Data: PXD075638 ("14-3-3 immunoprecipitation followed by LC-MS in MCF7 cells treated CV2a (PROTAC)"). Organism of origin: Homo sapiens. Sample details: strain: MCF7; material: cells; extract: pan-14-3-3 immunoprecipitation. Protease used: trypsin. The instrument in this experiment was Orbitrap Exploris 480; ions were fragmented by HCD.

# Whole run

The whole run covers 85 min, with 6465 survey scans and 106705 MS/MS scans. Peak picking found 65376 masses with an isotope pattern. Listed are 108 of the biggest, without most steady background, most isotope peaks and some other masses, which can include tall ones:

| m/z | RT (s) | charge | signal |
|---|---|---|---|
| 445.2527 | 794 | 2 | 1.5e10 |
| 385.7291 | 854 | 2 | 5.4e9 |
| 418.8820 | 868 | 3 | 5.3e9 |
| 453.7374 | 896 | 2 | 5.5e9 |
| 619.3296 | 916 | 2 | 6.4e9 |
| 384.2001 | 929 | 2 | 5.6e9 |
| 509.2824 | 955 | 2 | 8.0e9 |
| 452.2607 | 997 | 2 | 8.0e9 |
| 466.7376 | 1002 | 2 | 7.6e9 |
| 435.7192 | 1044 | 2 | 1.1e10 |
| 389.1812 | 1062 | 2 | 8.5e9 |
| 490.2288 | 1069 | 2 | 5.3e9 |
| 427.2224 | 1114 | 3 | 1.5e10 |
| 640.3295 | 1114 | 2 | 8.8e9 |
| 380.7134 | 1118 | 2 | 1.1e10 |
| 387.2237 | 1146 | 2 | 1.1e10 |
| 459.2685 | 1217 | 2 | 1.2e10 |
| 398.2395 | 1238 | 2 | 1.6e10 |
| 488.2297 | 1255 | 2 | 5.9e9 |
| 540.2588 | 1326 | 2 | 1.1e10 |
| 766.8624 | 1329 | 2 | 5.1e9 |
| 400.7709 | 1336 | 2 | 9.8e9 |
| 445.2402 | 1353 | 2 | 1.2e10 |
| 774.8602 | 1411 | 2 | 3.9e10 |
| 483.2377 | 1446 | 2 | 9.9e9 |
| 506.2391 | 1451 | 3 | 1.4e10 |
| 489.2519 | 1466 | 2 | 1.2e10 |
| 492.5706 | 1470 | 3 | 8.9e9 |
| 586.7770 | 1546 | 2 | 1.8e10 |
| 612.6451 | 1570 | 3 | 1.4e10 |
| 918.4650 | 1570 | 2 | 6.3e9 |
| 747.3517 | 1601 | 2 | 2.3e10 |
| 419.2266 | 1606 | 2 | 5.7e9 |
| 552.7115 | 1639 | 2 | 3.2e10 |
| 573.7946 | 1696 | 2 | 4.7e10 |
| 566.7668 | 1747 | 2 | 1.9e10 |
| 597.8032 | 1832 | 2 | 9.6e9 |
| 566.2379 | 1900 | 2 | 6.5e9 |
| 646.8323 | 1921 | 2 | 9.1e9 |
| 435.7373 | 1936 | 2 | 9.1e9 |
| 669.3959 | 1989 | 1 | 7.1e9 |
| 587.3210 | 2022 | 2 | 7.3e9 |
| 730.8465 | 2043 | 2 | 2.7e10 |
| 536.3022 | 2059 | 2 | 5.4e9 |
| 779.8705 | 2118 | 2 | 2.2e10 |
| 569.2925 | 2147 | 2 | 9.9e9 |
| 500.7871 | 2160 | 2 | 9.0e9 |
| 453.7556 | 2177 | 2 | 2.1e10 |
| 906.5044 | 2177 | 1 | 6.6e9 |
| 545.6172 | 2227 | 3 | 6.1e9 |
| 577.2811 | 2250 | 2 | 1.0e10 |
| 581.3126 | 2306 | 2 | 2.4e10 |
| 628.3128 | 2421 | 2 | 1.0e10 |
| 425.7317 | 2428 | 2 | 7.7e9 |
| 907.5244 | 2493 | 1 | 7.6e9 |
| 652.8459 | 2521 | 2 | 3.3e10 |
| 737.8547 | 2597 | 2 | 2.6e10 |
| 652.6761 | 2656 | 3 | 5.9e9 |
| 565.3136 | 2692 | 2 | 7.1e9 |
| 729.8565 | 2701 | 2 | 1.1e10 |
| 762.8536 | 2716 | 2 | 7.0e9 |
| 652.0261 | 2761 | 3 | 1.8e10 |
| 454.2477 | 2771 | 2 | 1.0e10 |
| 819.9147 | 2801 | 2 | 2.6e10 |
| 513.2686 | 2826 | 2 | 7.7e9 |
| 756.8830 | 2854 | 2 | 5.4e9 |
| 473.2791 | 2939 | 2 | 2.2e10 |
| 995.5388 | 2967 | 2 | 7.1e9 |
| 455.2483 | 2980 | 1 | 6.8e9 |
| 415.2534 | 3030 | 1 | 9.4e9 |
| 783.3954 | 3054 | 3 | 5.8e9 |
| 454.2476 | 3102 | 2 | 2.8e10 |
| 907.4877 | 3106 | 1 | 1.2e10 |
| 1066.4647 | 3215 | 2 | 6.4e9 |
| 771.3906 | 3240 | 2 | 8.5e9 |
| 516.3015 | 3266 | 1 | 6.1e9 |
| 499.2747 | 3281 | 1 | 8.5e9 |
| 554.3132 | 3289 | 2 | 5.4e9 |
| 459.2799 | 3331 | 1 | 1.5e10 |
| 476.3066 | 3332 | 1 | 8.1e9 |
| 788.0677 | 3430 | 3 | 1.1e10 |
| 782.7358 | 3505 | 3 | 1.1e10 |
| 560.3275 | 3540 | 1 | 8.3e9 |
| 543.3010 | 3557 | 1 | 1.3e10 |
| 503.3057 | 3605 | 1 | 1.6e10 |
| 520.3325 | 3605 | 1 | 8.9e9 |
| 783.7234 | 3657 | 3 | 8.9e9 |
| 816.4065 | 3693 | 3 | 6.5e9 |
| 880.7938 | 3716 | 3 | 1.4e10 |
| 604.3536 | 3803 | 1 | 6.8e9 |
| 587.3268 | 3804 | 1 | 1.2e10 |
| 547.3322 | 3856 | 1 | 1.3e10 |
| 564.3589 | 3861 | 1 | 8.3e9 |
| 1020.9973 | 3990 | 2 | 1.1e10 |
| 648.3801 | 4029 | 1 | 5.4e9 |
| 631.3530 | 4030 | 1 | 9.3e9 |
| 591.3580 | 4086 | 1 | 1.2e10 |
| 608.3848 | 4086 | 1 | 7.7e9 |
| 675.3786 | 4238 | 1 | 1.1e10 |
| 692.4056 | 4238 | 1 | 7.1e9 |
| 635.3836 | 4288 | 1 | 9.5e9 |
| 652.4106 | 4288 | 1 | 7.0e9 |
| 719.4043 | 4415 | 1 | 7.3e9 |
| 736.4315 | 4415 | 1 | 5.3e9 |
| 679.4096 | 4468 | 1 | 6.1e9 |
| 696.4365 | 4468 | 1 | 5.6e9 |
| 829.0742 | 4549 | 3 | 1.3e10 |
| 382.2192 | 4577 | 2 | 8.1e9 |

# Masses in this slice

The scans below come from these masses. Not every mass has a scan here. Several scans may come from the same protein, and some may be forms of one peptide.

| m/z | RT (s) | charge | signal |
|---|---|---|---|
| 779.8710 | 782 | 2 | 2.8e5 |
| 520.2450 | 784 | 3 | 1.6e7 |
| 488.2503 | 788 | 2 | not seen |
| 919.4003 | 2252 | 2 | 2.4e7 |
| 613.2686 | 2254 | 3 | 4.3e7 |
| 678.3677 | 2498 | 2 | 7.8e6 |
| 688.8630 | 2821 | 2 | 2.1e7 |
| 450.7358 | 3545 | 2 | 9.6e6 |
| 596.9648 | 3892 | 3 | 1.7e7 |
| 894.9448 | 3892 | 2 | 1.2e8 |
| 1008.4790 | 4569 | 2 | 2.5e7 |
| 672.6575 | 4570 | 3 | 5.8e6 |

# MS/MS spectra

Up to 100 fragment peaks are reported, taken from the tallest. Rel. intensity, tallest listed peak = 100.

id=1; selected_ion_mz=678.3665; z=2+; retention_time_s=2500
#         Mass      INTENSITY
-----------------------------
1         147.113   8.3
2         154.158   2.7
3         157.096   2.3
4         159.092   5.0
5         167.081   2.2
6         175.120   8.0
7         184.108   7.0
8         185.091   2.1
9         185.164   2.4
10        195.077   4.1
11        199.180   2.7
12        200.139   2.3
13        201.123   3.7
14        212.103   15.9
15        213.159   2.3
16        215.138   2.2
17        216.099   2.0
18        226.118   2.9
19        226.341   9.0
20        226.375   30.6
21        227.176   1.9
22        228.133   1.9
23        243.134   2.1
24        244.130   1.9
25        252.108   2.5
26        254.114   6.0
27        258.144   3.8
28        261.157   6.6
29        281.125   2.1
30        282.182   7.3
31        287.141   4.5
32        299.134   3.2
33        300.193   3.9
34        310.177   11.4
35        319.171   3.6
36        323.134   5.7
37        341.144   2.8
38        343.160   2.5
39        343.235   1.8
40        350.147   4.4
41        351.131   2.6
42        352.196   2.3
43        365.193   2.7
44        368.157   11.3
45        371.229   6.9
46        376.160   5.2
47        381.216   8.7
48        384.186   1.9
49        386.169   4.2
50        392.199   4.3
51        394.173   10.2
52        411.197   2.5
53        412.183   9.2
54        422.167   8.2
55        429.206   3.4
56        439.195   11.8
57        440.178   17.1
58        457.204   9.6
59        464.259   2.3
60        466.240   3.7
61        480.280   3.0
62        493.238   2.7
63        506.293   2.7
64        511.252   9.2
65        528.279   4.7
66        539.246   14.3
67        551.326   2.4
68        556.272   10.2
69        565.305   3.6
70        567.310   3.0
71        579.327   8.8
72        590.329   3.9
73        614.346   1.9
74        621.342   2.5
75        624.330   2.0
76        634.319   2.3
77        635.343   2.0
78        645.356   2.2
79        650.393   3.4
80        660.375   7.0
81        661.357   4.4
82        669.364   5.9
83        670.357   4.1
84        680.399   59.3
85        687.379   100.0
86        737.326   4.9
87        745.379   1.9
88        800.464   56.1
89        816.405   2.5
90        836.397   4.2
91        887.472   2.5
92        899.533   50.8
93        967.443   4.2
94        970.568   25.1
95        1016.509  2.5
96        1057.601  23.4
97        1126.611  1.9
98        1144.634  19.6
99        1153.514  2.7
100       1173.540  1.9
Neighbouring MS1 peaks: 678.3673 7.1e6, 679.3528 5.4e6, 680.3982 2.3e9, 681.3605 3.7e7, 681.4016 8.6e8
Fragment assignments:
* 175.120 = y1
* 319.171 = y3
* 590.329 = y6
* 687.379 = y7
* 800.464 = y8
* 899.533 = y9
* 970.568 = y10
* 1057.601 = y11
* 1144.634 = y12
* 621.342 = y13²⁺
* 212.103 = b2
* 299.134 = b3
* 386.169 = b4
* 457.204 = b5
* 556.272 = b6
* 669.364 = b7
* 670.357 = y7-NH3
* 1126.611 = y12-H2O
* 281.125 = b3-H2O
* 368.157 = b4-H2O
* 439.195 = b5-H2O
* 184.108 = a2
* 528.279 = a6
* 157.096 = PS-CO internal
* 167.081 = PS-H2O internal
* 185.091 = PS internal
* 185.164 = VL-CO internal
* 213.159 = VL internal
* 258.144 = SAV internal
* 343.160 = PSSA internal
* 371.229 = SAVL internal
Interpretation: (+57.02)-GPSSAVLPSALGSR, probability 55%
From: Protein phosphatase 1 regulatory subunit 3D (PPP1R3D, O95685), if the peptide is right

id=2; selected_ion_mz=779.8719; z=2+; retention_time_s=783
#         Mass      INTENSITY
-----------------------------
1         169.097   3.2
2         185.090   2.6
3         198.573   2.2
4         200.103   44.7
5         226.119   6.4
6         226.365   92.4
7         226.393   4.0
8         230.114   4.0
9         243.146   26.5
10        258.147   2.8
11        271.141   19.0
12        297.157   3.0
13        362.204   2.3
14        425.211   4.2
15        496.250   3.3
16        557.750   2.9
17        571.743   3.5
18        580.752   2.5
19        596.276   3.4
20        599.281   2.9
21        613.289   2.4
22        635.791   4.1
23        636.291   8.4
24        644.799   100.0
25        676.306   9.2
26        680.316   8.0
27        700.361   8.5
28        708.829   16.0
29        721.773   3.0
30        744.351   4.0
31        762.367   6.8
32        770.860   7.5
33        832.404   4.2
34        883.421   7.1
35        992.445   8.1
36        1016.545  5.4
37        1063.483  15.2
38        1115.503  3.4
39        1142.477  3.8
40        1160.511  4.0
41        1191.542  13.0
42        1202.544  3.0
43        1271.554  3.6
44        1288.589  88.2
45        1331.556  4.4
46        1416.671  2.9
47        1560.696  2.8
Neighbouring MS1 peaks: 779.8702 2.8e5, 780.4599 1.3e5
Fragment assignments:
* 362.204 = y3
* 676.306 = y6
* 832.404 = y7
* 992.445 = y8
* 1063.483 = y9
* 1191.542 = y11
* 596.276 = y11²⁺
* 1288.589 = y12
* 644.799 = y12²⁺
* 680.316 = y13²⁺
* 1416.671 = y14
* 708.829 = y14²⁺
* 744.351 = y15²⁺
* 200.103 = b3
* 271.141 = b4
* 425.211 = b6
* 496.250 = b7
* 883.421 = b10
* 258.147 = y2-NH3
* 1271.554 = y12-NH3
* 635.791 = y12-H2O²⁺
* 636.291 = y12-NH3²⁺
* 243.146 = a4
* 770.860 = parent-H2O²⁺
* 169.097 = AP internal
* 226.119 = GAP internal
* 297.157 = AGAP internal
* 613.289 = PGAAC(+57.02)R internal
Interpretation: AAGAPGAAC(+57.02)RPGC(+57.02)SQK, probability 90%
From: Protein phosphatase 1 regulatory subunit 3D (PPP1R3D, O95685)

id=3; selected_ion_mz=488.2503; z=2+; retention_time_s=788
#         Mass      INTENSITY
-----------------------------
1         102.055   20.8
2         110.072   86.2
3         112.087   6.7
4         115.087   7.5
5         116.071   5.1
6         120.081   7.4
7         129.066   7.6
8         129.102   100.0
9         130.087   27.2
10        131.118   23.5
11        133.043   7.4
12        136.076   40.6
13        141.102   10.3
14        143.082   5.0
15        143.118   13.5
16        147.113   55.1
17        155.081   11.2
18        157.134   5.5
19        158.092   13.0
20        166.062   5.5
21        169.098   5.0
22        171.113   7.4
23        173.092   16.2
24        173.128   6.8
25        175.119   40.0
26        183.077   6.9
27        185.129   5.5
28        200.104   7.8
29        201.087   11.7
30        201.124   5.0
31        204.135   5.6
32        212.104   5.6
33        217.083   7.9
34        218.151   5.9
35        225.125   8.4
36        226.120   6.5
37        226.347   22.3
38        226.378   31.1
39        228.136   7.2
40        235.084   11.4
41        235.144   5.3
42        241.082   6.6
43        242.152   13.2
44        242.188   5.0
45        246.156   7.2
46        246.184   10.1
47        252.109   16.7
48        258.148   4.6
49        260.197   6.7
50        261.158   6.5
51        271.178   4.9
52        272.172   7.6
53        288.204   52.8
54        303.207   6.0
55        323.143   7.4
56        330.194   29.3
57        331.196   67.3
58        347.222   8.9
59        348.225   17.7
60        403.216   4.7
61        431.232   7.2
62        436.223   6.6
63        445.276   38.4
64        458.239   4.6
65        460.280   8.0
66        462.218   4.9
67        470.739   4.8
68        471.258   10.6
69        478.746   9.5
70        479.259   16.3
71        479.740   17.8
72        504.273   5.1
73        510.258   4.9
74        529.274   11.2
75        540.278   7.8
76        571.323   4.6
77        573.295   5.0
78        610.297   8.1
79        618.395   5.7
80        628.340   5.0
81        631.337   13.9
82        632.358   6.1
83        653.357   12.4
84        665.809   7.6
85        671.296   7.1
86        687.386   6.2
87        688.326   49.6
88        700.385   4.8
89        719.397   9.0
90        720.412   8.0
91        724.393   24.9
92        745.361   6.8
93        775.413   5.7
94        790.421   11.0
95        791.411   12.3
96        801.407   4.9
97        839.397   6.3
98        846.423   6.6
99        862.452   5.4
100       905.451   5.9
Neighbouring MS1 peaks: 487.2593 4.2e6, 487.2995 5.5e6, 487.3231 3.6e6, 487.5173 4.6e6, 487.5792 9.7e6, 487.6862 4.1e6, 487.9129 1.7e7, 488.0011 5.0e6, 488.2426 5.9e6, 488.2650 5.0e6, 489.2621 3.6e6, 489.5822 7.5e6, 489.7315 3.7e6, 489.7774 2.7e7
Fragment assignments:
* 175.119 = y1
* 272.172 = y2
* 403.216 = y3
* 540.278 = y4
* 653.357 = y5
* 724.393 = y6
* 431.232 = y7²⁺
* 252.109 = b2
* 323.143 = b3
* 436.223 = b4
* 573.295 = b5
* 158.092 = y1-NH3
* 235.084 = b2-NH3
* 479.740 = parent-NH3²⁺
* 110.072 = imm H
* 112.087 = imm R-NH3
Interpretation: NHALHMPR, probability 99%
From: Protein phosphatase 1 regulatory subunit 3D (PPP1R3D, O95685)

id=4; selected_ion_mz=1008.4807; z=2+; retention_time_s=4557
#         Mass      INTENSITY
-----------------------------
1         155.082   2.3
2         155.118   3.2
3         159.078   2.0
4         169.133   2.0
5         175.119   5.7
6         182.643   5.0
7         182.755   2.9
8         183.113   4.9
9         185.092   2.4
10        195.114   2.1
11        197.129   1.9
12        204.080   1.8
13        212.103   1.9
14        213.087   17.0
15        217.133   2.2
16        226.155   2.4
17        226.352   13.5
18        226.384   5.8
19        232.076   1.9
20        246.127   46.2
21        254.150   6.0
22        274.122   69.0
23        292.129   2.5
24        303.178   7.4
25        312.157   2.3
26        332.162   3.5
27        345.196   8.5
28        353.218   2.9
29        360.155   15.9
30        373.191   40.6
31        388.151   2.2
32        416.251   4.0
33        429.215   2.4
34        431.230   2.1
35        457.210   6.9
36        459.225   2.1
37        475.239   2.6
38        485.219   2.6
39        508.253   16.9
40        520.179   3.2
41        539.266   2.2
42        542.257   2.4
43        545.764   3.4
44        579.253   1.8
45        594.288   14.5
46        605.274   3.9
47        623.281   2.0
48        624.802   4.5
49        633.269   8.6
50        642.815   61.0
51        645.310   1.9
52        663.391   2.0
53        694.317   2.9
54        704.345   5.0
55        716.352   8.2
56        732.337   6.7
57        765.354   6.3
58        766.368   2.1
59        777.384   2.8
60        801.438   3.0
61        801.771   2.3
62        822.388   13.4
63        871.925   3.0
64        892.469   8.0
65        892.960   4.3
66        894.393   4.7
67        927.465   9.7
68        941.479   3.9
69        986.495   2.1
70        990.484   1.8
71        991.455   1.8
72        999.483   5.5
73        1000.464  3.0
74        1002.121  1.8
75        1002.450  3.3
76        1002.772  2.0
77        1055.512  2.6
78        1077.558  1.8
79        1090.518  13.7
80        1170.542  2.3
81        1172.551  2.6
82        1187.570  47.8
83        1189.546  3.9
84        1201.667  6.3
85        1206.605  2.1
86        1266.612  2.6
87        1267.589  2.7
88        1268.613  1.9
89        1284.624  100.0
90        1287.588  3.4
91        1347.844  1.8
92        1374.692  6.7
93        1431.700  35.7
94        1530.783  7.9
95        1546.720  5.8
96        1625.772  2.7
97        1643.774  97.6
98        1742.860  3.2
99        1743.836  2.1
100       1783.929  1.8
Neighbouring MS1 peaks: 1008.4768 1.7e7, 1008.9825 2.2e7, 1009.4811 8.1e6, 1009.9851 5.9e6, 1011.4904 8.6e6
Fragment assignments:
* 175.119 = y1
* 508.253 = y4
* 623.281 = y5
* 694.317 = y6
* 765.354 = y7
* 894.393 = y8
* 1090.518 = y10
* 545.764 = y10²⁺
* 1187.570 = y11
* 594.288 = y11²⁺
* 1284.624 = y12
* 642.815 = y12²⁺
* 1431.700 = y13
* 716.352 = y13²⁺
* 1546.720 = y14
* 1643.774 = y15
* 822.388 = y15²⁺
* 871.925 = y16²⁺
* 274.122 = b2
* 373.191 = b3
* 732.337 = b6
* 605.274 = y5-H2O
* 1170.542 = y11-NH3
* 1266.612 = y12-H2O
* 1267.589 = y12-NH3
* 1625.772 = y15-H2O
* 246.127 = a2
* 345.196 = a3
* 704.345 = a6
* 999.483 = parent-H2O²⁺
* 169.133 = VP-CO internal
* 185.092 = PD-CO internal
* 195.114 = PP internal
* 197.129 = VP internal
* 213.087 = PD internal
* 312.157 = VPD internal
* 360.155 = PDF internal
* 457.210 = PDFP internal
* 459.225 = VPDF internal
Interpretation: C(+57.02)LVPDFPPPVEAADFGER, probability 99%
From: Protein phosphatase 1 regulatory subunit 3D (PPP1R3D, O95685)

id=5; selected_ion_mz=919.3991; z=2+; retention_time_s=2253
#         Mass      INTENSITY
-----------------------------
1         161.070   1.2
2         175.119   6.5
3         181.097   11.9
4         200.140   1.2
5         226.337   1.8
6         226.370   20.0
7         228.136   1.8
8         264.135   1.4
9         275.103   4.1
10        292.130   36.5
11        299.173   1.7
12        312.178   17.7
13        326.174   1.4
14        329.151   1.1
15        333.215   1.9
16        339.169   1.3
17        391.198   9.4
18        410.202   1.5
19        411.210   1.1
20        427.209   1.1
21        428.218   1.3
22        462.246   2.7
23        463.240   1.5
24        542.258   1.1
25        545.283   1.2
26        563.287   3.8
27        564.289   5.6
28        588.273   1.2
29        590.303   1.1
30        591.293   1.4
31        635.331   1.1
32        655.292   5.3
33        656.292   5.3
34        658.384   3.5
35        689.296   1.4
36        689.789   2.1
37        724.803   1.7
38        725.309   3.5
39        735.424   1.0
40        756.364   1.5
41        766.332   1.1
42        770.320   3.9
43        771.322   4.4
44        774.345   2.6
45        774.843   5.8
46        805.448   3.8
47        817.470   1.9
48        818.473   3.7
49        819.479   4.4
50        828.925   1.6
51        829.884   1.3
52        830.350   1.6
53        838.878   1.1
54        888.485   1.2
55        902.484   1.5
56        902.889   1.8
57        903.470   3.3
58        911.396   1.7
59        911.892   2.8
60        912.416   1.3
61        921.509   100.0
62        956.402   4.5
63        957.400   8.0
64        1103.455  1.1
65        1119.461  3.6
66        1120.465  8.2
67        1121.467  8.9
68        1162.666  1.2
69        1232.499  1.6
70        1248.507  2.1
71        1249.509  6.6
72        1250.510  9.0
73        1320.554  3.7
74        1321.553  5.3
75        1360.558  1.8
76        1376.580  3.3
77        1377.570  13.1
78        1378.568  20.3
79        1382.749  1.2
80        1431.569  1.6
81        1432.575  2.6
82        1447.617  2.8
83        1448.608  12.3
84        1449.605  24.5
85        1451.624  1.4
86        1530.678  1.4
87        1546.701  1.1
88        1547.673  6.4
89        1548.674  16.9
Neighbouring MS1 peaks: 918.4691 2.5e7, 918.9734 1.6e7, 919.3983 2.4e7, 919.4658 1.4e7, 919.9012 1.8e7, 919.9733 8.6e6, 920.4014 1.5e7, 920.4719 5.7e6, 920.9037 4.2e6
Fragment assignments:
* 175.119 = y1
* 312.178 = y2
* 427.209 = y3
* 655.292 = y5
* 770.320 = y6
* 956.402 = y7
* 1119.461 = y8
* 1248.507 = y9
* 1376.580 = y11
* 1447.617 = y12
* 292.130 = b2
* 391.198 = b3
* 590.303 = b6
* 275.103 = b2-NH3
* 264.135 = a2
* 228.136 = VAG internal
* 299.173 = QVA internal
Interpretation: YQVAGAEYWDNNDHR, probability 99%
From: Protein phosphatase 1 regulatory subunit 3D (PPP1R3D, O95685)

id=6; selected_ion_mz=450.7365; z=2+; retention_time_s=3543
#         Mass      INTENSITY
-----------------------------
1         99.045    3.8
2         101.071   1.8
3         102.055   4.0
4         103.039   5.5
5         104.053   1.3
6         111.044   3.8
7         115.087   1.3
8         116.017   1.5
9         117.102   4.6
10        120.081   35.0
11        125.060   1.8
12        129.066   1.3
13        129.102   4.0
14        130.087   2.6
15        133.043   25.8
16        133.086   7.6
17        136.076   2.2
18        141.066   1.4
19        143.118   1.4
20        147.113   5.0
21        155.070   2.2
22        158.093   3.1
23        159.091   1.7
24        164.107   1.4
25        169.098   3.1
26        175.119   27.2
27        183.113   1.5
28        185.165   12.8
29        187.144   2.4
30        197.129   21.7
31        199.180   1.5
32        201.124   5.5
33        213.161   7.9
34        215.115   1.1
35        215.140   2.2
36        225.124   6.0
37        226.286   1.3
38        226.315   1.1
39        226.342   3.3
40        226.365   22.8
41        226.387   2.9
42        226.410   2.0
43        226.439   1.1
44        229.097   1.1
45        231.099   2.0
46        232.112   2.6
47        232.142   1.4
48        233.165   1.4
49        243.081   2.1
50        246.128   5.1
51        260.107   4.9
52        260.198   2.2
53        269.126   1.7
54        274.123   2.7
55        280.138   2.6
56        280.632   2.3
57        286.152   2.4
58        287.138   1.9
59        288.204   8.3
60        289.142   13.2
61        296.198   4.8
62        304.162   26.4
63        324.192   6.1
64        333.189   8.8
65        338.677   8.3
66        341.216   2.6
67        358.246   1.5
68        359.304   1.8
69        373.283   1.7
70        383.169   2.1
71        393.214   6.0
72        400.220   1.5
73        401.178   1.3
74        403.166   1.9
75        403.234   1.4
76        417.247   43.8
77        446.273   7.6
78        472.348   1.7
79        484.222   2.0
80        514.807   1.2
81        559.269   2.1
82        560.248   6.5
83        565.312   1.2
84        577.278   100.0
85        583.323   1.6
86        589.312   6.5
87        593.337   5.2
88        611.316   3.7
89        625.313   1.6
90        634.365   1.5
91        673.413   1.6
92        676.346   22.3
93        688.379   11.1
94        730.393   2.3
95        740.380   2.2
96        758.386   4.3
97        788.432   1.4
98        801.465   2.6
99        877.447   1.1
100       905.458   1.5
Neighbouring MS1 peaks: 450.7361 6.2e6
Fragment assignments:
* 175.119 = y1
* 304.162 = y2
* 417.247 = y3
* 577.278 = y4
* 289.142 = y4²⁺
* 676.346 = y5
* 338.677 = y5²⁺
* 225.124 = b2
* 324.192 = b3
* 484.222 = b4
* 158.093 = y1-NH3
* 286.152 = y2-H2O
* 287.138 = y2-NH3
* 400.220 = y3-NH3
* 559.269 = y4-H2O
* 560.248 = y4-NH3
* 280.138 = y4-H2O²⁺
* 280.632 = y4-NH3²⁺
* 197.129 = a2
* 296.198 = a3
* 185.165 = LV-CO internal
* 213.161 = LV internal
* 232.112 = VC(+57.02)-CO internal
* 246.128 = C(+57.02)L-CO internal
* 260.107 = VC(+57.02) internal
* 274.123 = C(+57.02)L internal
* 403.166 = C(+57.02)LE internal
* 101.071 = imm Q
* 102.055 = imm E
* 133.043 = imm C(cam)
Interpretation: (-17.03)-QLVC(+57.02)LER, probability 95%
From: Protein phosphatase 1 regulatory subunit 3D (PPP1R3D, O95685)

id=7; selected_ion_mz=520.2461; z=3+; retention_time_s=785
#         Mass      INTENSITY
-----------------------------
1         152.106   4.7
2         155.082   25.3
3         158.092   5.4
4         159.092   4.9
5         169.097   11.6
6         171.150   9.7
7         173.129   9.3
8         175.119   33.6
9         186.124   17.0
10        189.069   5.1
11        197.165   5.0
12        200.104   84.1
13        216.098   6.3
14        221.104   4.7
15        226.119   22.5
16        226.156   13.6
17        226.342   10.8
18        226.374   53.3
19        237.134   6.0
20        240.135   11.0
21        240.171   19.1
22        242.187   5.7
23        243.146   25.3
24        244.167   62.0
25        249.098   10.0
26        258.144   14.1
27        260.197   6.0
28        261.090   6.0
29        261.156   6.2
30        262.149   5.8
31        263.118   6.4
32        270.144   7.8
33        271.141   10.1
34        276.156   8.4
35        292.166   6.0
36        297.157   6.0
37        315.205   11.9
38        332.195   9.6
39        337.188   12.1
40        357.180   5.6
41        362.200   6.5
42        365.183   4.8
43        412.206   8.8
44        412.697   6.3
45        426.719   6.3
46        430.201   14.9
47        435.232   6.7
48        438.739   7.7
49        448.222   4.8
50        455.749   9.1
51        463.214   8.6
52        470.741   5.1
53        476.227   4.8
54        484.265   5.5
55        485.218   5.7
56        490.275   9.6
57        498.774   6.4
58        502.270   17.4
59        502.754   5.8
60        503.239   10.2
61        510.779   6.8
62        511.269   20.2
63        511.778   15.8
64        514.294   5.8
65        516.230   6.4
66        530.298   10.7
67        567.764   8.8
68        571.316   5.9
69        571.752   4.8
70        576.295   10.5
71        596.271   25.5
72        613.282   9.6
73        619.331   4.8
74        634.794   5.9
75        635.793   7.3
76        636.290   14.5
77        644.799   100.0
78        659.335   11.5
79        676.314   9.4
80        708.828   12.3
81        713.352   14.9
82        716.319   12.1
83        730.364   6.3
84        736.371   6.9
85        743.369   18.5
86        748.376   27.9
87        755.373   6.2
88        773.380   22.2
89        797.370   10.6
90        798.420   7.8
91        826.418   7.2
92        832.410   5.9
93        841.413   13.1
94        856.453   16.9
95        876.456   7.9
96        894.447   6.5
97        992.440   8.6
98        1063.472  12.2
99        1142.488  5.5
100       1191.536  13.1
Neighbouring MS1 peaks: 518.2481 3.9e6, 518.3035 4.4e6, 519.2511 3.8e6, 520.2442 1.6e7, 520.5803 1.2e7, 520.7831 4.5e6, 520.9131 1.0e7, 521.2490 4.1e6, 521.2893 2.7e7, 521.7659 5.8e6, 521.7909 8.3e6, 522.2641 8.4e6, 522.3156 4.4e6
The same neutral mass as scan 2, at another charge and at about the same time. The peaks in common include that scan's y6, y7, y8, y9, y11, y11²⁺, y12²⁺ and y14²⁺.
Fragment assignments:
* 362.200 = y3
* 676.314 = y6
* 832.410 = y7
* 992.440 = y8
* 1063.472 = y9
* 567.764 = y10²⁺
* 1191.536 = y11
* 596.271 = y11²⁺
* 644.799 = y12²⁺
* 708.828 = y14²⁺
* 200.104 = b3
* 271.141 = b4
* 258.144 = y2-NH3
* 635.793 = y12-H2O²⁺
* 636.290 = y12-NH3²⁺
* 243.146 = a4
* 226.119 = GAP internal
* 297.157 = AGAP internal
Interpretation: AAGAPGAAC(+57.02)RPGC(+57.02)SQK, probability 99%
From: Protein phosphatase 1 regulatory subunit 3D (PPP1R3D, O95685)

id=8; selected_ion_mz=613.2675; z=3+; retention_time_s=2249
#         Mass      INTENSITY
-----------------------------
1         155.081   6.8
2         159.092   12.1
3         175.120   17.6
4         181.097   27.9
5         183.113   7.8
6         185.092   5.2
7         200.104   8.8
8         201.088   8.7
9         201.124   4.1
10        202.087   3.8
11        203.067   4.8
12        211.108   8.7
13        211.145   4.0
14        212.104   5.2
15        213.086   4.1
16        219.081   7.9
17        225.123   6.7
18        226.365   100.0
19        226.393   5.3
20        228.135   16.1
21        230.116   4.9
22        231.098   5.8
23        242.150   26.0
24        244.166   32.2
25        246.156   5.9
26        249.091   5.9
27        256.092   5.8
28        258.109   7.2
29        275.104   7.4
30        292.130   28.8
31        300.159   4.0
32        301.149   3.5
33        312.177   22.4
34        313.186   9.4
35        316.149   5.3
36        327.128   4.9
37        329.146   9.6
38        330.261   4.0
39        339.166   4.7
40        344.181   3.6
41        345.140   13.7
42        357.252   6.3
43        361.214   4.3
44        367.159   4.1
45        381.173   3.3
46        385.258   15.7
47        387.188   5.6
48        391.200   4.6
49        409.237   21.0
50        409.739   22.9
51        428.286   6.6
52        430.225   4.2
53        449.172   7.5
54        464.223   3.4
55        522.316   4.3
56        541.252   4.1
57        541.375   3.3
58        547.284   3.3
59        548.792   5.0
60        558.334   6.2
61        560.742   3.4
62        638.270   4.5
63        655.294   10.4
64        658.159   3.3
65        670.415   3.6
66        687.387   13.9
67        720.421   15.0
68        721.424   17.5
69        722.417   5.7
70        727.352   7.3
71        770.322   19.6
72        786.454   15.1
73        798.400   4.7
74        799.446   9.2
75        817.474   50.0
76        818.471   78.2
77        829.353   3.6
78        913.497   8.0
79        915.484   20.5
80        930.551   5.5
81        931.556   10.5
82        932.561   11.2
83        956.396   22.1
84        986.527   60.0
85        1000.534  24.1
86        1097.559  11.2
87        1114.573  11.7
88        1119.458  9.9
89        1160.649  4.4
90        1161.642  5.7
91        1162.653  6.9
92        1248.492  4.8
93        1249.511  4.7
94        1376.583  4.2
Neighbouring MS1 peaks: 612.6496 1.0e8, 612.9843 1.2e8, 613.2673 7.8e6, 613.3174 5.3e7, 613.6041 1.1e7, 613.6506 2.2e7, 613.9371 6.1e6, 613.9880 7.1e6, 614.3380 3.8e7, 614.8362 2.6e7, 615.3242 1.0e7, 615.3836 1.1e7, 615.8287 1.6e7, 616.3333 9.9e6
The same neutral mass as scan 5, in a different charge state and at about the same time. Shared peaks include that scan's y1, y2, y5, y6, y7, y8, y9 and y11.
Fragment assignments:
* 175.120 = y1
* 312.177 = y2
* 541.252 = y4
* 655.294 = y5
* 770.322 = y6
* 956.396 = y7
* 1119.458 = y8
* 1248.492 = y9
* 1376.583 = y11
* 292.130 = b2
* 391.200 = b3
* 638.270 = y5-NH3
* 829.353 = y14-NH3²⁺
* 275.104 = b2-NH3
* 159.092 = imm W
Interpretation: YQVAGAEYWDNNDHR, probability 99%
From: Protein phosphatase 1 regulatory subunit 3D (PPP1R3D, O95685)
Probable co-eluting peptide: AASDIAM(+15.99)TELPPTHPIR [z=3] - b3 230.116, b4 345.140, y3 385.258, y4 522.316, y6 720.421, y7 817.474, y8 930.551, y10 1160.649

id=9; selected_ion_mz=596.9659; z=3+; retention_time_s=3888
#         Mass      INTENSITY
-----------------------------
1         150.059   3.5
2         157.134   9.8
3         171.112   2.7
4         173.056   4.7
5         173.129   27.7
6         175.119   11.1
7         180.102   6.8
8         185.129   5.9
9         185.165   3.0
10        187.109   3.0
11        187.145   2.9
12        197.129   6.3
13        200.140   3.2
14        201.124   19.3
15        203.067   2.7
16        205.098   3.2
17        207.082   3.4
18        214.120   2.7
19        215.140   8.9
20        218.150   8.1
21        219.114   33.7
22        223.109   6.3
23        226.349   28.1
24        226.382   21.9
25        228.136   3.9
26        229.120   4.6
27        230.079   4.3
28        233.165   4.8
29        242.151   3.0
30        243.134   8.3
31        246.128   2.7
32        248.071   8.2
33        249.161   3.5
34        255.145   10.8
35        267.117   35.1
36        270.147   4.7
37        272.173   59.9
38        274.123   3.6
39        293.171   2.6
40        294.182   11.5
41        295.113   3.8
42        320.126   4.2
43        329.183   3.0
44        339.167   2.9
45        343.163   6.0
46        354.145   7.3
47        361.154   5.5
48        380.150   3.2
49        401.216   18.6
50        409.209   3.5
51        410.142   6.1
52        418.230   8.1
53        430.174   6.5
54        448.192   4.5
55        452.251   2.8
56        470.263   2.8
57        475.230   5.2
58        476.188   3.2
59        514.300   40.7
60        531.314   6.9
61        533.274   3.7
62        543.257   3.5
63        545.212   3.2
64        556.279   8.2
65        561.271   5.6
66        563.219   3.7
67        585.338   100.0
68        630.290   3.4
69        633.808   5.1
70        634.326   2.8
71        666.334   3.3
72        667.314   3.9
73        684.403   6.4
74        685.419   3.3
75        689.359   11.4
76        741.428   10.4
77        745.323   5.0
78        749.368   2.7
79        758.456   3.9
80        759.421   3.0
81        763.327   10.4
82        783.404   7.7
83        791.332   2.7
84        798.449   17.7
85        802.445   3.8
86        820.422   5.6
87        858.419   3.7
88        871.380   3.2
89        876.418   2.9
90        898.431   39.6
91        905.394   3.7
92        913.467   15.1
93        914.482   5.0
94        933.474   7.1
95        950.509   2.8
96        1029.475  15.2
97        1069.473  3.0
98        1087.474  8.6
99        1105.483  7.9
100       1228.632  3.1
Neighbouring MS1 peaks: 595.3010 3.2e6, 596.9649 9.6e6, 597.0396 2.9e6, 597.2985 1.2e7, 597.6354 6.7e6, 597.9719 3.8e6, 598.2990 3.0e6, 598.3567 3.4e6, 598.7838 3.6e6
Fragment assignments:
* 175.119 = y1
* 272.173 = y2
* 401.216 = y3
* 514.300 = y4
* 585.338 = y5
* 293.171 = y5²⁺
* 684.403 = y6
* 741.428 = y7
* 798.449 = y8
* 913.467 = y9
* 1228.632 = y12
* 201.124 = b2
* 448.192 = b4
* 561.271 = b5
* 763.327 = b7
* 876.418 = b8
* 1105.483 = b11
* 255.145 = y2-NH3
* 270.147 = b3-H2O
* 430.174 = b4-H2O
* 543.257 = b5-H2O
* 630.290 = b6-H2O
* 745.323 = b7-H2O
* 1087.474 = b11-H2O
* 173.129 = a2
* 533.274 = a5
* 157.134 = AL-CO internal
* 171.112 = VA internal
* 173.056 = DG internal
* 185.129 = AL internal
* 203.067 = SD internal
* 214.120 = GGV internal
* 215.140 = LE-CO internal
* 228.136 = GVA internal
* 229.120 = DL internal
* 230.079 = DGG internal
* 243.134 = LE internal
* 246.128 = C(+57.02)L-CO internal
* 248.071 = SC(+57.02) internal
* 274.123 = C(+57.02)L internal
* 343.163 = LDGG internal
* 361.154 = LSC(+57.02) internal
Interpretation: SLSC(+57.02)LSDLDGGVALEPR, probability 99%
From: Protein phosphatase 1 regulatory subunit 3D (PPP1R3D, O95685)

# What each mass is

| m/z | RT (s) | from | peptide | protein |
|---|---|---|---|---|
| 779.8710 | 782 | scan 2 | AAGAPGAAC(+57.02)RPGC(+57.02)SQK | PPP1R3D |
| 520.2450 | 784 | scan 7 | AAGAPGAAC(+57.02)RPGC(+57.02)SQK | PPP1R3D |
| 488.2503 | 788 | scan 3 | NHALHMPR | PPP1R3D |
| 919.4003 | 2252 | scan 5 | YQVAGAEYWDNNDHR | PPP1R3D |
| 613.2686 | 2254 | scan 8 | YQVAGAEYWDNNDHR | PPP1R3D |
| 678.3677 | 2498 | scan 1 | (+57.02)-GPSSAVLPSALGSR (uncertain) | PPP1R3D, if the peptide is right |
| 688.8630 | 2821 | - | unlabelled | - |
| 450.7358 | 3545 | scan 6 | (-17.03)-QLVC(+57.02)LER | PPP1R3D |
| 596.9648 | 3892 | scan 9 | SLSC(+57.02)LSDLDGGVALEPR | PPP1R3D |
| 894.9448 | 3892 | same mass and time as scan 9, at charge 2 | SLSC(+57.02)LSDLDGGVALEPR | PPP1R3D |
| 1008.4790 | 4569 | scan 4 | C(+57.02)LVPDFPPPVEAADFGER | PPP1R3D |
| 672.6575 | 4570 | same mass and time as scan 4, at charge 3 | C(+57.02)LVPDFPPPVEAADFGER | PPP1R3D |

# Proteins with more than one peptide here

- Scans 2, 3, 4, 5, 6, 7, 8 and 9: 6 peptides of Protein phosphatase 1 regulatory subunit 3D (PPP1R3D, O95685). These scans cover residues 23-39, 85-100, 154-171, 175-181, 259-273 and 281-288 of its 299 residues. Scan 1 may belong here too.